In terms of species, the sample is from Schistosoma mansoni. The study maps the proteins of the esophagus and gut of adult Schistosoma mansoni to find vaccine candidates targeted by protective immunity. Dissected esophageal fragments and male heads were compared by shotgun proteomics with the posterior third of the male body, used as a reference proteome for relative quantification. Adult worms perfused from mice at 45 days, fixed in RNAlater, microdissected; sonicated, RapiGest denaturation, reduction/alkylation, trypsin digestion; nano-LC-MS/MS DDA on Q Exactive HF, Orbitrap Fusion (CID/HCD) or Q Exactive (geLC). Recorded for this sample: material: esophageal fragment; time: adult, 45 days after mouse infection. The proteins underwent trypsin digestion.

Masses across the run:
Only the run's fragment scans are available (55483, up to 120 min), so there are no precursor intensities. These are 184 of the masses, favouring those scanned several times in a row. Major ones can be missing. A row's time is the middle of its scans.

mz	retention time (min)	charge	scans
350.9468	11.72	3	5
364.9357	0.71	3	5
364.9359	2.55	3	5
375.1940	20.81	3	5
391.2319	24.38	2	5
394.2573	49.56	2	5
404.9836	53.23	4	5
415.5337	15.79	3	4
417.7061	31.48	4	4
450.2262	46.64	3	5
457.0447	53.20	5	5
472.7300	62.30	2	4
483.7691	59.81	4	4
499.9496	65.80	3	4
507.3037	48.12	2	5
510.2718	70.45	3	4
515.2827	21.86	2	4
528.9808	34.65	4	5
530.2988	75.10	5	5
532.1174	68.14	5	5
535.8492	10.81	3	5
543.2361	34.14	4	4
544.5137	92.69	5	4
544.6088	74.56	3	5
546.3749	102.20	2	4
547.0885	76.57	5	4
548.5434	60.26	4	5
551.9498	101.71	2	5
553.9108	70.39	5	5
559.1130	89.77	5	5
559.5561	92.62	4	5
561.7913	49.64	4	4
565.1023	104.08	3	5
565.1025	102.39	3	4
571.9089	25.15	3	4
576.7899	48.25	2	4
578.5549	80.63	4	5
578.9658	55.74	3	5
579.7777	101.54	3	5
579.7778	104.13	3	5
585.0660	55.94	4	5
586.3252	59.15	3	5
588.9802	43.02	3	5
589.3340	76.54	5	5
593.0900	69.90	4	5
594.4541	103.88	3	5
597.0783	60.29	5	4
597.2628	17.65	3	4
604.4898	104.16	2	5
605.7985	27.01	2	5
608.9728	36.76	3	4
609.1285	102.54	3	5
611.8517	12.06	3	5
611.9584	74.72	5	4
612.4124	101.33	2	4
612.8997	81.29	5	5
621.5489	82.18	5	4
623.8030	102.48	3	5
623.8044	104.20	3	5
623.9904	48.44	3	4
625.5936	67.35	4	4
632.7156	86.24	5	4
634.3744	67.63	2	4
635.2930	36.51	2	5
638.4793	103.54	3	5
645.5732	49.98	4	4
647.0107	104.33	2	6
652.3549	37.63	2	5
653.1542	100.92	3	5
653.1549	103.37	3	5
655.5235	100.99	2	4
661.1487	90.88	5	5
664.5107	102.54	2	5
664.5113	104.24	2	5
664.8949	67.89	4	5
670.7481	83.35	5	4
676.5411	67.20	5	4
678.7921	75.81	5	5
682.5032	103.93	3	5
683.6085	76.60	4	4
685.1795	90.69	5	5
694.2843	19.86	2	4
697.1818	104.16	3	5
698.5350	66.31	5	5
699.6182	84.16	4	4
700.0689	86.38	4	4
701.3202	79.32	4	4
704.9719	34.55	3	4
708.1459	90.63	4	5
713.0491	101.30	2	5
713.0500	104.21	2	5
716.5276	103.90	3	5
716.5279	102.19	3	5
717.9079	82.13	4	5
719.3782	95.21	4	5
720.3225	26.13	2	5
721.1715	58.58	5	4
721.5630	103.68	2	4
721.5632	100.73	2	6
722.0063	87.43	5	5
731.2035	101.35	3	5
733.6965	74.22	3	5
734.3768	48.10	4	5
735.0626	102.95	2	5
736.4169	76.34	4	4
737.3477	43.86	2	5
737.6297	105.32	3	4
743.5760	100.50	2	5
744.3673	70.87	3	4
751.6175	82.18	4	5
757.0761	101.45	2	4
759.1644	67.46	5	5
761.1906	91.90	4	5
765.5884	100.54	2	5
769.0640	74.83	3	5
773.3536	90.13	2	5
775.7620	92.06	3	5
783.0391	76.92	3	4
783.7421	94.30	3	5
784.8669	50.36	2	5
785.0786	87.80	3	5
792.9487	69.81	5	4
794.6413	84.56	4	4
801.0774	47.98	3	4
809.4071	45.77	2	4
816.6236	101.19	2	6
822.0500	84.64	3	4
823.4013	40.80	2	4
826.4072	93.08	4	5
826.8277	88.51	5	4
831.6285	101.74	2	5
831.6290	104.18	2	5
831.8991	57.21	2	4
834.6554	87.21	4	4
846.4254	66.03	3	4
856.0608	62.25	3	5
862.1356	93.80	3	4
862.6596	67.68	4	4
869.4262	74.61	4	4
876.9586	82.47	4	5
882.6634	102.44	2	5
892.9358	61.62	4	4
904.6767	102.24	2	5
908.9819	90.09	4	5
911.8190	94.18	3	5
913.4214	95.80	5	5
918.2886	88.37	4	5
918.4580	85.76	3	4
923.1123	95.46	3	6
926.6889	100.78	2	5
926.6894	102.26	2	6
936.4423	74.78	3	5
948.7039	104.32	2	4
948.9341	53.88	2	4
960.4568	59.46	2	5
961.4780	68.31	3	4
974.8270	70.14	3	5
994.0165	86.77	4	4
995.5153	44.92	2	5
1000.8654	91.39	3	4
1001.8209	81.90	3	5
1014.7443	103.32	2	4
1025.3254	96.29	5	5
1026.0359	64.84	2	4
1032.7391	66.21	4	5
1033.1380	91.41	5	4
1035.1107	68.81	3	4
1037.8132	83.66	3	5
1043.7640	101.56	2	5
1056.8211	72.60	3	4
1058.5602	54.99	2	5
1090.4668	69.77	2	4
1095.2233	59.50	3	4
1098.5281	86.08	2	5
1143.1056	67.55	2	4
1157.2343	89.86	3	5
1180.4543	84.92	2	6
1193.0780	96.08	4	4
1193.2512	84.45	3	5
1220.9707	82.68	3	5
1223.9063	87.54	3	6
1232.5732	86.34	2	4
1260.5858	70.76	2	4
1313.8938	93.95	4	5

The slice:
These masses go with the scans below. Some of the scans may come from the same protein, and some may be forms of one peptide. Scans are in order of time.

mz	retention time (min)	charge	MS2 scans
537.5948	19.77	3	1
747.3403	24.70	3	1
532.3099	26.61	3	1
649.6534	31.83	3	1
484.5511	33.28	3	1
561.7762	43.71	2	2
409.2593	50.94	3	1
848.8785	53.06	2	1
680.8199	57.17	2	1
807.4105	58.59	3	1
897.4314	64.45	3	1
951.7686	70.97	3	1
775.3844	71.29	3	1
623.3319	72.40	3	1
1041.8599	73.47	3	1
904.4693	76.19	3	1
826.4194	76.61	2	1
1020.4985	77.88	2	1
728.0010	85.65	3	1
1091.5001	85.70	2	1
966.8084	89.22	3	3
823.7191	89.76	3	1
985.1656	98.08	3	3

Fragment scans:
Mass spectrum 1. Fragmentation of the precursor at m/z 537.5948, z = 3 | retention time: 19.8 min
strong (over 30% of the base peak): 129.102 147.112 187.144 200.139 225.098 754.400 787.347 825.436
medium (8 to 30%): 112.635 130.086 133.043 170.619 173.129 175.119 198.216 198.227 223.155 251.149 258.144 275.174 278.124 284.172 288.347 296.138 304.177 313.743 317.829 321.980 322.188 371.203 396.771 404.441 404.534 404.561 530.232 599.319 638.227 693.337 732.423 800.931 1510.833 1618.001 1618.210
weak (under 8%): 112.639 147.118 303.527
Fragment annotation: y1-18 (129.102); y1-17 (130.086); C(cam) immonium (133.043); y1 (147.112); b2 (225.098); internal-VAS (258.144); b3-18 (278.124); y2 (284.172); b3 (296.138); y3 (371.203); b8-18 (693.337); y6 (787.347)
Possible identities:
  SHATVASGLC[+57.0215]QQSHK 90%

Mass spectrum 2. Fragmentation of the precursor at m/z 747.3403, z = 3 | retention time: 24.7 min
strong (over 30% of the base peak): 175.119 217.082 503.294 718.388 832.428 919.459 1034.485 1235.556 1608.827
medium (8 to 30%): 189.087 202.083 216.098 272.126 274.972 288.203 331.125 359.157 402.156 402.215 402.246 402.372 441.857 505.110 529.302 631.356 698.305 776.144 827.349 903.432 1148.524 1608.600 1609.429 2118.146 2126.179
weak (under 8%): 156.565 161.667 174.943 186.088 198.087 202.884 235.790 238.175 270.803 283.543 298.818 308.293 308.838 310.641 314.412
Fragment annotation: y1 (175.119); internal-NA (186.088); a2 (189.087); internal-NT-18 (198.087); internal-SN (202.083); internal-NT (216.098); b2 (217.082); y2 (288.203); b3 (331.125); y4 (503.294); y5 (631.356); b7-18 (698.305); y6 (718.388); y7 (832.428); y8 (919.459); y9 (1034.485); y10 (1148.524); y11 (1235.556)
Possible identities:
  SENANTVSTTSNDSNSQNTIR 99%

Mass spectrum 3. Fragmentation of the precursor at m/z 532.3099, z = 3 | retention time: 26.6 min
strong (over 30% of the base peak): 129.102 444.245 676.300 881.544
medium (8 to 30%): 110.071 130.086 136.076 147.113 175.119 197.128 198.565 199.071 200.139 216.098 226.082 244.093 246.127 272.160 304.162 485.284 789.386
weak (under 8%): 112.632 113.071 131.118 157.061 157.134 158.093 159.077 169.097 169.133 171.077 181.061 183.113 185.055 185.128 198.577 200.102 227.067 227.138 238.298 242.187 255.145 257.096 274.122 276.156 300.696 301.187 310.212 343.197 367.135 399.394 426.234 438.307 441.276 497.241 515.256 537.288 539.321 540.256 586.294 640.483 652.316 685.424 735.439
Fragment annotation: y1-18 (129.102); y1-17 (130.086); y1 (147.113); a2 (216.098); b2-18 (226.082); b2-17 (227.067); b2 (244.093); internal-SAI (272.160); y2 (276.156); internal-PVL (310.212); internal-SAIA (343.197); y4-18 (426.234); internal-KPVL (438.307); y8^2 (441.276); y4 (444.245); y6 (685.424); y8 (881.544)
Possible identities:
  NESAIAKPVLKPAEK 99%

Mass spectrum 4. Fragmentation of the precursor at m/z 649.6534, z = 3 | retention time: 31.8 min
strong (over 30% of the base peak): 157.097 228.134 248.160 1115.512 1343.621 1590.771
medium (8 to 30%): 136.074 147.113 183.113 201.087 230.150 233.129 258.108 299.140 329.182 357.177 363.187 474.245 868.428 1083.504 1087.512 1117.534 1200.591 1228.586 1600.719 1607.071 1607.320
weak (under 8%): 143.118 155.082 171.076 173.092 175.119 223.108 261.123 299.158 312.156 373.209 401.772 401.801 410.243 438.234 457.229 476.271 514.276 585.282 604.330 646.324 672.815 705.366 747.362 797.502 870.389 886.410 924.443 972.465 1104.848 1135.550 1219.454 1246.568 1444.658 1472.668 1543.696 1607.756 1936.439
Fragment annotation: Y immonium (136.074); y1 (147.113); internal-PG (155.082); b2 (157.097); y3-18^2 (173.092); internal-AE (201.087); b3 (228.134); y2-18 (230.150); internal-PY-28 (233.129); y2 (248.160); internal-GAE (258.108); internal-PY (261.123); a4 (329.182); b4 (357.177); y3 (363.187); internal-PYGR (474.245); y4 (476.271); y6 (604.330); y14^2 (747.362); y18^2 (924.443); y11 (1117.534); b13 (1343.621); y15 (1590.771)
Possible identities:
  VGAEPYGRPGEETGAIDTK 99%

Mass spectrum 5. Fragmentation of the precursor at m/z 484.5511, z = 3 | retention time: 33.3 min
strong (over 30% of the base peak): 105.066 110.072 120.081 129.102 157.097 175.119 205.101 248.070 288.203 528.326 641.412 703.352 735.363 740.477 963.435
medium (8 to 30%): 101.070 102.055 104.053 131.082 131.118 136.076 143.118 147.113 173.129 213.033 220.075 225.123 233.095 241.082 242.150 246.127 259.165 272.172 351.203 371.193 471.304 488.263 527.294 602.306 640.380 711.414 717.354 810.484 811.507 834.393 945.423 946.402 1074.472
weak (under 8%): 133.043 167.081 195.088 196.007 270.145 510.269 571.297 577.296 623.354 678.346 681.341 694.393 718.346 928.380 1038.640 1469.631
Fragment annotation: Q immonium (101.070); E immonium (102.055); M immonium (104.053); H immonium (110.072); F immonium (120.081); y1-18 (129.102); C(cam) immonium (133.043); y1 (147.113); a2 (220.075); b2 (248.070); y3 (351.203); internal-IQE (371.193); y4 (488.263); y5 (602.306); y6 (703.352); y7 (834.393); y8-18 (945.423); y8-17 (946.402); y8 (963.435); y9-17 (1074.472)
Possible identities:
  SC[+57.0215]IQEMTNHGFK 99%

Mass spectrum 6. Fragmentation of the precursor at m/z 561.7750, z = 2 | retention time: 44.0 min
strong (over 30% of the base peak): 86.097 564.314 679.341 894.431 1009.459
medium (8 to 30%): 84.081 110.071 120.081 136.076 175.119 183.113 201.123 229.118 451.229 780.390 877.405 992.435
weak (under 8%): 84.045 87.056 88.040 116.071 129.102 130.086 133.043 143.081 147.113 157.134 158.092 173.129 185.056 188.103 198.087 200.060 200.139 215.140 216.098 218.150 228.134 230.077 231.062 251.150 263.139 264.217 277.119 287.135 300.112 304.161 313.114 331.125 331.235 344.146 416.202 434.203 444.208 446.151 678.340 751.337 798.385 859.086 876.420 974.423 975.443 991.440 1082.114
Fragment annotation: E-18 immonium (84.045); L/I immonium (86.097); N immonium (87.056); D immonium (88.040); F immonium (120.081); y1-17 (158.092); y1 (175.119); internal-NT-28 (188.103); internal-NT-18 (198.087); a2 (201.123); internal-NT (216.098); b2 (229.118); internal-DN (230.077); internal-FE (277.119); y2-17 (287.135); y2 (304.161); internal-DNT-18 (313.114); internal-DNT (331.125); y3-17 (434.203); b4 (444.208); internal-DNTD (446.151); y3 (451.229); y4 (564.314); y5 (679.341); y6 (780.390); y7-18 (876.420); y7-17 (877.405); y7 (894.431); y8-18 (991.440); y8-17 (992.435); y8 (1009.459)
Possible identities:
  LDNTDIFER 99%

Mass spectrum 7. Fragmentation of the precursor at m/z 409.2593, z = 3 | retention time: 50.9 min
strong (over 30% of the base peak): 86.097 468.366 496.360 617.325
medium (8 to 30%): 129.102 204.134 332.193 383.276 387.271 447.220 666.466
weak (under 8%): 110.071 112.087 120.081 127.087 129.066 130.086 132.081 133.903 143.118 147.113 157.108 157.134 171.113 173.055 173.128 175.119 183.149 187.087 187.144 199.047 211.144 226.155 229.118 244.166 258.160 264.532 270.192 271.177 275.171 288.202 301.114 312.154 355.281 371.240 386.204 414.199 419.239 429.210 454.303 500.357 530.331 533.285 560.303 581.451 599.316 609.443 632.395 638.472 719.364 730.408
Fragment annotation: L/I immonium (86.097); R-17 immonium (112.087); b2-17^2 (127.087); internal-GA (129.066); y1-18 (129.102); y1-17 (130.086); internal-LG-28 (143.118); y1 (147.113); internal-LG (171.113); internal-DG (173.055); y2 (204.134); internal-LD (229.118); b2 (270.192); y3 (275.171); internal-DGAG (301.114); y4 (332.193); a3 (355.281); b3 (383.276); y5-18 (429.210); y5 (447.220); a4 (468.366); b4 (496.360); y6 (560.303); a5 (581.451); y7-18 (599.316); b5 (609.443); y7 (617.325); a6 (638.472); b6 (666.466); y8 (730.408)
Possible identities:
  RILILGLDGAGK 99%

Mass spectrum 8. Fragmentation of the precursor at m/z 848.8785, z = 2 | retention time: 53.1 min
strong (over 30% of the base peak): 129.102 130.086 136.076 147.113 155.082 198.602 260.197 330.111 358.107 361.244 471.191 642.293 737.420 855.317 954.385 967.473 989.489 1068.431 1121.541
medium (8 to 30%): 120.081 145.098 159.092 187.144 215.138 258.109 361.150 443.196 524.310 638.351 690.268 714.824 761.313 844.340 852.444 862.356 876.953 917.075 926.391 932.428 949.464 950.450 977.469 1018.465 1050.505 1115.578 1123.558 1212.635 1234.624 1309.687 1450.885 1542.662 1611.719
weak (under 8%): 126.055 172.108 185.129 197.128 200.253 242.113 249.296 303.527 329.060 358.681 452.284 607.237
Fragment annotation: nothing assigned
Possible identities: unassigned

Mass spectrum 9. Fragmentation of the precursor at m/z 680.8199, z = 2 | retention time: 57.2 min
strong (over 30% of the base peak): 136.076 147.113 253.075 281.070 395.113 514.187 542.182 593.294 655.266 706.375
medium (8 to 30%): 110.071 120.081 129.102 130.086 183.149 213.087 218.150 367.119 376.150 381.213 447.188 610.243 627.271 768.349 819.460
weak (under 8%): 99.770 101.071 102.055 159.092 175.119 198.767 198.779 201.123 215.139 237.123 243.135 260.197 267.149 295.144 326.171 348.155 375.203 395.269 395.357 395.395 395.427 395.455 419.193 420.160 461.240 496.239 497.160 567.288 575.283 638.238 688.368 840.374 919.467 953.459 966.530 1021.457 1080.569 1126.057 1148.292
Fragment annotation: H immonium (110.071); F immonium (120.081); y1-18 (129.102); y1-17 (130.086); Y immonium (136.076); y1 (147.113); y2-17 (201.123); internal-PD (213.087); y2 (218.150); a2 (253.075); b2 (281.070); internal-LPD (326.171); a3 (367.119); internal-NFL (375.203); internal-PDY (376.150); y3 (381.213); b3 (395.113); internal-PDYA (447.188); y4 (496.239); a4 (514.187); b4 (542.182); y5-18 (575.283); y5 (593.294); a5 (627.271); b5-17 (638.238); b5 (655.266); y6-18 (688.368); y6 (706.375); b6 (768.349); y7 (819.460); y8 (966.530); y9 (1080.569)
Possible identities:
  C[+39.9949]HNFLLPDYAK 75%

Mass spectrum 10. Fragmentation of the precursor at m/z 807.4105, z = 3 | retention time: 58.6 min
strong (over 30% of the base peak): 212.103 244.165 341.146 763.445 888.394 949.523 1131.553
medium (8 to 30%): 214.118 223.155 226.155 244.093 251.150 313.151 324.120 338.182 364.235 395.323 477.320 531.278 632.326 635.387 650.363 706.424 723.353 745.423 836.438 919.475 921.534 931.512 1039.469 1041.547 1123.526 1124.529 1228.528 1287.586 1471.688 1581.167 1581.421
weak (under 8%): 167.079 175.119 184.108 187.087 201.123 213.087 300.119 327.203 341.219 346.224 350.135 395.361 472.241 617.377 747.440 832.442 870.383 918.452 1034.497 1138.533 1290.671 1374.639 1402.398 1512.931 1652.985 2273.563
Fragment annotation: internal-PN-28 (184.108); internal-LS (201.123); internal-PN (212.103); internal-PD (213.087); a2 (223.155); y2-18 (226.155); internal-NE (244.093); y2 (244.165); b2 (251.150); internal-PDS (300.119); internal-PNE (341.146); b3-18 (346.224); b3 (364.235); b4 (477.320); y5 (531.278); b6-18 (617.377); y6 (632.326); b6 (635.387); b7 (706.424); b8 (763.445); y8 (832.442); y9 (919.475); a9 (921.534); b9-18 (931.512); b9 (949.523); y10 (1034.497); y11 (1131.553); y13 (1374.639); y14 (1471.688)
Possible identities:
  HLLLSAAGWPNEPDSSLTTADPK 99%

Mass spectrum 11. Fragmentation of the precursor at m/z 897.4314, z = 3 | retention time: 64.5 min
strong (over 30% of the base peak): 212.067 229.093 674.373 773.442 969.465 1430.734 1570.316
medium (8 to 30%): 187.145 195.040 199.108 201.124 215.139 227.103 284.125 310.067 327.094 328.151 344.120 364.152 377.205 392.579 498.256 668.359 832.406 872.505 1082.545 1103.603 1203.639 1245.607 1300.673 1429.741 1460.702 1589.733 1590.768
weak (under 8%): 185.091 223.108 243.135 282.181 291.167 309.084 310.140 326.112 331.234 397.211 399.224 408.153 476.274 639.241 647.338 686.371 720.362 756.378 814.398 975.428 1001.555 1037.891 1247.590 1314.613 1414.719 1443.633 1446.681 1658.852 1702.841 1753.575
Fragment annotation: b2-17 (212.067); b2 (229.093); internal-PAL (282.181); internal-DPA (284.125); b3-18 (326.112); b3-17 (327.094); y3 (331.234); b3 (344.120); internal-DPAL (397.211); y7-18 (814.398); y7 (832.406); y8 (969.465); y9 (1082.545); y10 (1245.607); y12 (1460.702); y13 (1589.733); y14 (1702.841)
Possible identities:
  NNDPALTNFIESQYLHEQEDAIK as its M+1 isotope 75%
  NNDPALTDFIESQYLHEQEDAIK 15%
Another precursor seems to contribute: TITTSTVVDIEVPETTEVVPTVTEK, charge 3, m/z 896.81; its peaks: b2 (215.139); y3 (377.205); y4 (476.274); y6 (674.373); y7 (773.442); y8 (872.505); y9 (1001.555); y13 (1429.741)

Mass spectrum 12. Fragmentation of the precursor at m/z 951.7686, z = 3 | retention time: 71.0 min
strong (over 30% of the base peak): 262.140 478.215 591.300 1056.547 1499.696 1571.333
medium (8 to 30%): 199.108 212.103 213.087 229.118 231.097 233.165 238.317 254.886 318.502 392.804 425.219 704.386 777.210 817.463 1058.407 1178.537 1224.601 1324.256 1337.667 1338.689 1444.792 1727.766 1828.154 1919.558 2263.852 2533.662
Fragment annotation: b2-18 (213.087); b2 (231.097); y2 (262.140); y4 (478.215); y5 (591.300); y6 (704.386); y7 (817.463); y10 (1224.601)
Possible identities:
  ETPN[+0.9840]NSNNSFHSWLEYDILLSEDK 20%
  ETPNN[+0.9840]SNNSFHSWLEYDILLSEDK 20%
  ETPNNSNN[+0.9840]SFHSWLEYDILLSEDK 20%
  ETPNNSN[+0.9840]NSFHSWLEYDILLSEDK 20%

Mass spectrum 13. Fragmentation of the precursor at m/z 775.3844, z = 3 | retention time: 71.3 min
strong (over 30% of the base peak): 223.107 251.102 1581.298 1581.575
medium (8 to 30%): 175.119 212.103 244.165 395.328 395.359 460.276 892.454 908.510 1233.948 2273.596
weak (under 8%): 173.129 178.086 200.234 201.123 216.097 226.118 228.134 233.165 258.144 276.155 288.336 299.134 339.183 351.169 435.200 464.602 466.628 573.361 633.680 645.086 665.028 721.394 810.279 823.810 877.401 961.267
Fragment annotation: nothing assigned
Possible identities: no confident match

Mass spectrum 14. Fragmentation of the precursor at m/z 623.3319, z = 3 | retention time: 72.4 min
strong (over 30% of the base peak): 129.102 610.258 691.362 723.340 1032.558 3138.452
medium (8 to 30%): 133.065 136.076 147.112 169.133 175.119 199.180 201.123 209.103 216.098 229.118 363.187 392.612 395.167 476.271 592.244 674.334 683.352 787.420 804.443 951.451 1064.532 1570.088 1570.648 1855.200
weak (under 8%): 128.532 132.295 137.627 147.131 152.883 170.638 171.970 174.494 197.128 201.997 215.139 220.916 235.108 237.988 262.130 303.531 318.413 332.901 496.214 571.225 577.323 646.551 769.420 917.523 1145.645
Fragment annotation: y1-18 (129.102); y1 (147.112); internal-TL-18 (197.128); internal-LS (201.123); b2 (209.103); internal-TL (215.139); internal-TN (216.098); internal-LD (229.118); b3-18 (262.130); y3 (363.187); b4 (395.167); y4 (476.271); b5 (496.214); y5 (577.323); b6-18 (592.244); b6 (610.258); y6-17 (674.334); y6 (691.362); b7 (723.340); y7-17 (787.420); y7 (804.443); y8 (917.523); b9 (951.451); y9 (1032.558); b10 (1064.532); y10 (1145.645)
Possible identities:
  HAADTNILDLINTLSEK 99%

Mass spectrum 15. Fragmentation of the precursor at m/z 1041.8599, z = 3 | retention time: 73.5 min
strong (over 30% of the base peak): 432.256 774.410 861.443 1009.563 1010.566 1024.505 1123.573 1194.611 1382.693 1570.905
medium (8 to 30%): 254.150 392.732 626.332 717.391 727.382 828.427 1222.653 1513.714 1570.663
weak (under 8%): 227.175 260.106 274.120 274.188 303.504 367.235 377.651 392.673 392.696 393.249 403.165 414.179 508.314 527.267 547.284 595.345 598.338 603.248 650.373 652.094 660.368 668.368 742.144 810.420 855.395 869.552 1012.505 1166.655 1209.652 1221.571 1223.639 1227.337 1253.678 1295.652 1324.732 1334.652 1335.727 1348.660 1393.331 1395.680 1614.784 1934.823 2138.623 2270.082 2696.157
Fragment annotation: internal-LL (227.175); b3 (254.150); internal-C[+57.0215]V (260.106); internal-LC[+57.0215] (274.120); y2 (274.188); b4 (367.235); y4 (432.256); internal-PSPLL (508.314); b5 (527.267); y5 (547.284); internal-PSPLLS (595.345); a6 (598.338); b6 (626.332); y6 (660.368); y7 (717.391); b7 (727.382); y8 (774.410); b8-18 (810.420); b8 (828.427); y9 (861.443); b10 (1012.505); y10 (1024.505); y11 (1123.573); y12 (1194.611); b12 (1222.653); y13 (1295.652); b13 (1335.727); y14 (1382.693); y16 (1614.784)
Possible identities:
  GPVLC[+57.0215]VTTPSPLLSSTMSTAVYSGGLDGTVR 99%

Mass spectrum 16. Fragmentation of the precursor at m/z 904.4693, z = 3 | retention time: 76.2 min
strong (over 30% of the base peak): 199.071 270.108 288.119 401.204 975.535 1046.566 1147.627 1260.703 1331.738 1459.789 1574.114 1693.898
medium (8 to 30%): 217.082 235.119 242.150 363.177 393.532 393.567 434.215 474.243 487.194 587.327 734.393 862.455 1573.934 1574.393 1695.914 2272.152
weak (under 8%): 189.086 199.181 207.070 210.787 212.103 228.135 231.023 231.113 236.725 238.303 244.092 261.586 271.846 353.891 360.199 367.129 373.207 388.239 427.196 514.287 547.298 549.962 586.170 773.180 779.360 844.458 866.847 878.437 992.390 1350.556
Fragment annotation: a2 (189.086); b2-18 (199.071); b2 (217.082); internal-LN (228.135); internal-PH (235.119); internal-IQ (242.150); b3-18 (270.108); b3 (288.119); y3 (360.199); internal-PHQ (363.177); a4 (373.207); b4 (401.204); internal-PHQA (434.215); y4 (474.243); b5 (514.287); internal-PHQAL (547.298); y5 (587.327); y6 (734.393); y7 (862.455); y8 (975.535); y9 (1046.566); y10 (1147.627); y11 (1260.703); y12 (1331.738); y13 (1459.789); y15 (1693.898)
Possible identities:
  DTALIQFNDPHQALTALQFLNGQR 99%

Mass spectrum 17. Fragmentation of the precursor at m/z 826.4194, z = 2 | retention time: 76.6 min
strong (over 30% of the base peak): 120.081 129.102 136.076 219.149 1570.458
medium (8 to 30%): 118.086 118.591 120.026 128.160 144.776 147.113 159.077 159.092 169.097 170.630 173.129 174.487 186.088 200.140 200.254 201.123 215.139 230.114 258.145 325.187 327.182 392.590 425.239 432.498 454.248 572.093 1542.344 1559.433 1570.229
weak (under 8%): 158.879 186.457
Fragment annotation: nothing assigned
Possible identities: not identified

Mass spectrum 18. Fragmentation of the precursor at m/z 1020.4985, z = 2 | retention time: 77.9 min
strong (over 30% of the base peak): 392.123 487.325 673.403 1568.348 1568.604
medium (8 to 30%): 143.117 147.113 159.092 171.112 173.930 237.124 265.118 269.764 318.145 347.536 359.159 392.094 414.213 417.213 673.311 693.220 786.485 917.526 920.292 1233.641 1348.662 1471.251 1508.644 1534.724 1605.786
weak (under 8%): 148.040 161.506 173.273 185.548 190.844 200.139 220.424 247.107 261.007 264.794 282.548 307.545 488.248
Fragment annotation: a2 (143.117); y1 (147.113); W immonium (159.092); b2 (171.112); internal-LWN (414.213); b4-18 (417.213); y4 (487.325); b5-18 (488.248); y5 (673.403); y6 (786.485); y7 (917.526); y10 (1233.641); y11 (1348.662); y13 (1534.724); y14 (1605.786)
Possible identities:
  AVYTAGEDGC[+57.0215]VMLWNLLK 99%

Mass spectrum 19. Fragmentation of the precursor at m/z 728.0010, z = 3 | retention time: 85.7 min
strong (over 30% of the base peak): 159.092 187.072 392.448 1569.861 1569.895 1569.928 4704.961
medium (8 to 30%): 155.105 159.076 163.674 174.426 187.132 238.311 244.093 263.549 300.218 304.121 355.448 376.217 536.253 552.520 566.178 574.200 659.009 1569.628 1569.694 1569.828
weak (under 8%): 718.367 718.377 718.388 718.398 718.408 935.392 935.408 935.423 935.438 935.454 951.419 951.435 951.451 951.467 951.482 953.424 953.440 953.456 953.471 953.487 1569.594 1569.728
Fragment annotation: a2 (159.076); W immonium (159.092); b2 (187.072); b3 (244.093); y3 (376.217); y4 (536.253); y8 (951.451)
Possible identities:
  GEGLEEAMDWLSNTLC[+57.0215]TQK 90%

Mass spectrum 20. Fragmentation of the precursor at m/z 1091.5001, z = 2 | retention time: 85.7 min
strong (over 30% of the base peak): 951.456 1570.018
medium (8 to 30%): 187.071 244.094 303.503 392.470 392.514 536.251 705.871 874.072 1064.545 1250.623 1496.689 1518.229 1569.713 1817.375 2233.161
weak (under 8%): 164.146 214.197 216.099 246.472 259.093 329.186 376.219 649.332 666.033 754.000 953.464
Same neutral mass as scan 19, at another charge and at about the same time. The peaks in common include scan 19's b2, b3, y3, y4 and y8.
Fragment annotation: b2 (187.071); a3 (216.099); b3 (244.094); y3 (376.219); y4 (536.251); y5 (649.332); y8 (951.456); y9 (1064.545); y10 (1250.623); y12 (1496.689)
Possible identities:
  GEGLEEAMDWLSNTLC[+57.0215]TQK 90%

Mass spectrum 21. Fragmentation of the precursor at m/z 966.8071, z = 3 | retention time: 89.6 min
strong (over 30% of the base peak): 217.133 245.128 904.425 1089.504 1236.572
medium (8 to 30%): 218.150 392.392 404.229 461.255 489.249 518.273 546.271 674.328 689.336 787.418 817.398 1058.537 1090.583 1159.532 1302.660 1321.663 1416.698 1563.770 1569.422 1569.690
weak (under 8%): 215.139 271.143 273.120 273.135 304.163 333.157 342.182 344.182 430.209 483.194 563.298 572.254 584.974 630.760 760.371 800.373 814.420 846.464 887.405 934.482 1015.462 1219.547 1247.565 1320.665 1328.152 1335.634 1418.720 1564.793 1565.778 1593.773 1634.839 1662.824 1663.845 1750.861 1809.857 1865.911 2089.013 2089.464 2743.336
Fragment annotation: nothing assigned
Possible identities: unassigned

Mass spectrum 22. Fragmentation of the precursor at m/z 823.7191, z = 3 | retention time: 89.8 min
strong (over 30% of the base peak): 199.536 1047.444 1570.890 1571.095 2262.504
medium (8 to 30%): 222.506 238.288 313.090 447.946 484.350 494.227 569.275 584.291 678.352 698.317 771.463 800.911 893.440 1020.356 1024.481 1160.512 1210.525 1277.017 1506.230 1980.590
Fragment annotation: y4 (494.227); b5 (569.275); y6 (678.352); b6 (698.317); y8 (893.440); y9 (1024.481); b9 (1047.444)
Possible identities:
  C[+39.9949]PTKVEFSDLVDAMNTALSMEK 35%

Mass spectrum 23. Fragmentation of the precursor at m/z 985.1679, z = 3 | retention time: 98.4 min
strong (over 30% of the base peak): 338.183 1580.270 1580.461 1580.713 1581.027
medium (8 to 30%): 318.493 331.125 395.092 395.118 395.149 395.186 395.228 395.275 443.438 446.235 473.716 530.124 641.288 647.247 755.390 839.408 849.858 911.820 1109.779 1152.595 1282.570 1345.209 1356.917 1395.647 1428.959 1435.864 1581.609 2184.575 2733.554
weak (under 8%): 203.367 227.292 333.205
Fragment annotation: nothing assigned
Possible identities: none found

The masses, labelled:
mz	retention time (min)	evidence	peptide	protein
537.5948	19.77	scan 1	SHATVASGLC[+57.0215]QQSHK	Protein kinase domain-containing protein (A0A3Q0KSK6)
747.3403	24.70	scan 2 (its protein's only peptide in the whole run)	SENANTVSTTSNDSNSQNTIR	Programmed cell death protein 4 (G4M0A0) (rests on one peptide)
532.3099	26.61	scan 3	NESAIAKPVLKPAEK	Striatin, putative (A0A3Q0KRZ7)
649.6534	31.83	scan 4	VGAEPYGRPGEETGAIDTK	Striatin, putative (A0A3Q0KRZ7)
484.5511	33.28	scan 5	SC[+57.0215]IQEMTNHGFK	Striatin, putative (A0A3Q0KRZ7)
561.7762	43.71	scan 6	LDNTDIFER	Striatin, putative (A0A3Q0KRZ7)
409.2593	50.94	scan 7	RILILGLDGAGK	ADP-ribosylation factor-like protein 1 (G4LXT7)
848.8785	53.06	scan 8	unlabelled	-
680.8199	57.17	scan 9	C[+39.9949]HNFLLPDYAK (uncertain)	Putative nadh-ubiquinone oxidoreductase 42 kD subunit (G4VN60), if the peptide is right
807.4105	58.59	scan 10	HLLLSAAGWPNEPDSSLTTADPK	Striatin, putative (A0A3Q0KRZ7)
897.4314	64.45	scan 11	NNDPALTNFIESQYLHEQEDAIK as its M+1 isotope (uncertain)	-
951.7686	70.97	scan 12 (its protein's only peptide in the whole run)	ETPN[+0.9840]NSNNSFHSWLEYDILLSEDK (only a guess)	Reticulon-like protein (G4VNM5), if the peptide is right (rests on one peptide)
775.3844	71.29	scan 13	unlabelled	-
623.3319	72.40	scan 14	HAADTNILDLINTLSEK	Striatin, putative (A0A3Q0KRZ7)
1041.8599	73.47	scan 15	GPVLC[+57.0215]VTTPSPLLSSTMSTAVYSGGLDGTVR	Striatin, putative (A0A3Q0KRZ7)
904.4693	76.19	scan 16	DTALIQFNDPHQALTALQFLNGQR	Putative polypyrimidine tract binding protein (A0A3Q0KEH4)
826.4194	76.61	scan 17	unlabelled	-
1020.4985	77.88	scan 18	AVYTAGEDGC[+57.0215]VMLWNLLK	Striatin, putative (A0A3Q0KRZ7)
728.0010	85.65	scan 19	GEGLEEAMDWLSNTLC[+57.0215]TQK	ADP-ribosylation factor-like protein 1 (G4LXT7)
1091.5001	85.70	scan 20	GEGLEEAMDWLSNTLC[+57.0215]TQK	ADP-ribosylation factor-like protein 1 (G4LXT7)
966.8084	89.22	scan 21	unlabelled	-
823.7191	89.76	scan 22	C[+39.9949]PTKVEFSDLVDAMNTALSMEK (only a guess)	Ferritin (G4VBG5), if the peptide is right
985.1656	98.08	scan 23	unlabelled	-

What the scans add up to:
- Scans 3, 4, 5, 6, 10, 14, 15 and 18: 8 peptides of Striatin, putative (A0A3Q0KRZ7). These scans cover residues 6-33, 135-149, 194-216, 363-379, 551-568, 602-632 and 890-901 of its 934 residues.
- Scans 7, 19 and 20: 2 peptides of ADP-ribosylation factor-like protein 1 (G4LXT7). These scans cover residues 18-29 and 162-180 of its 180 residues.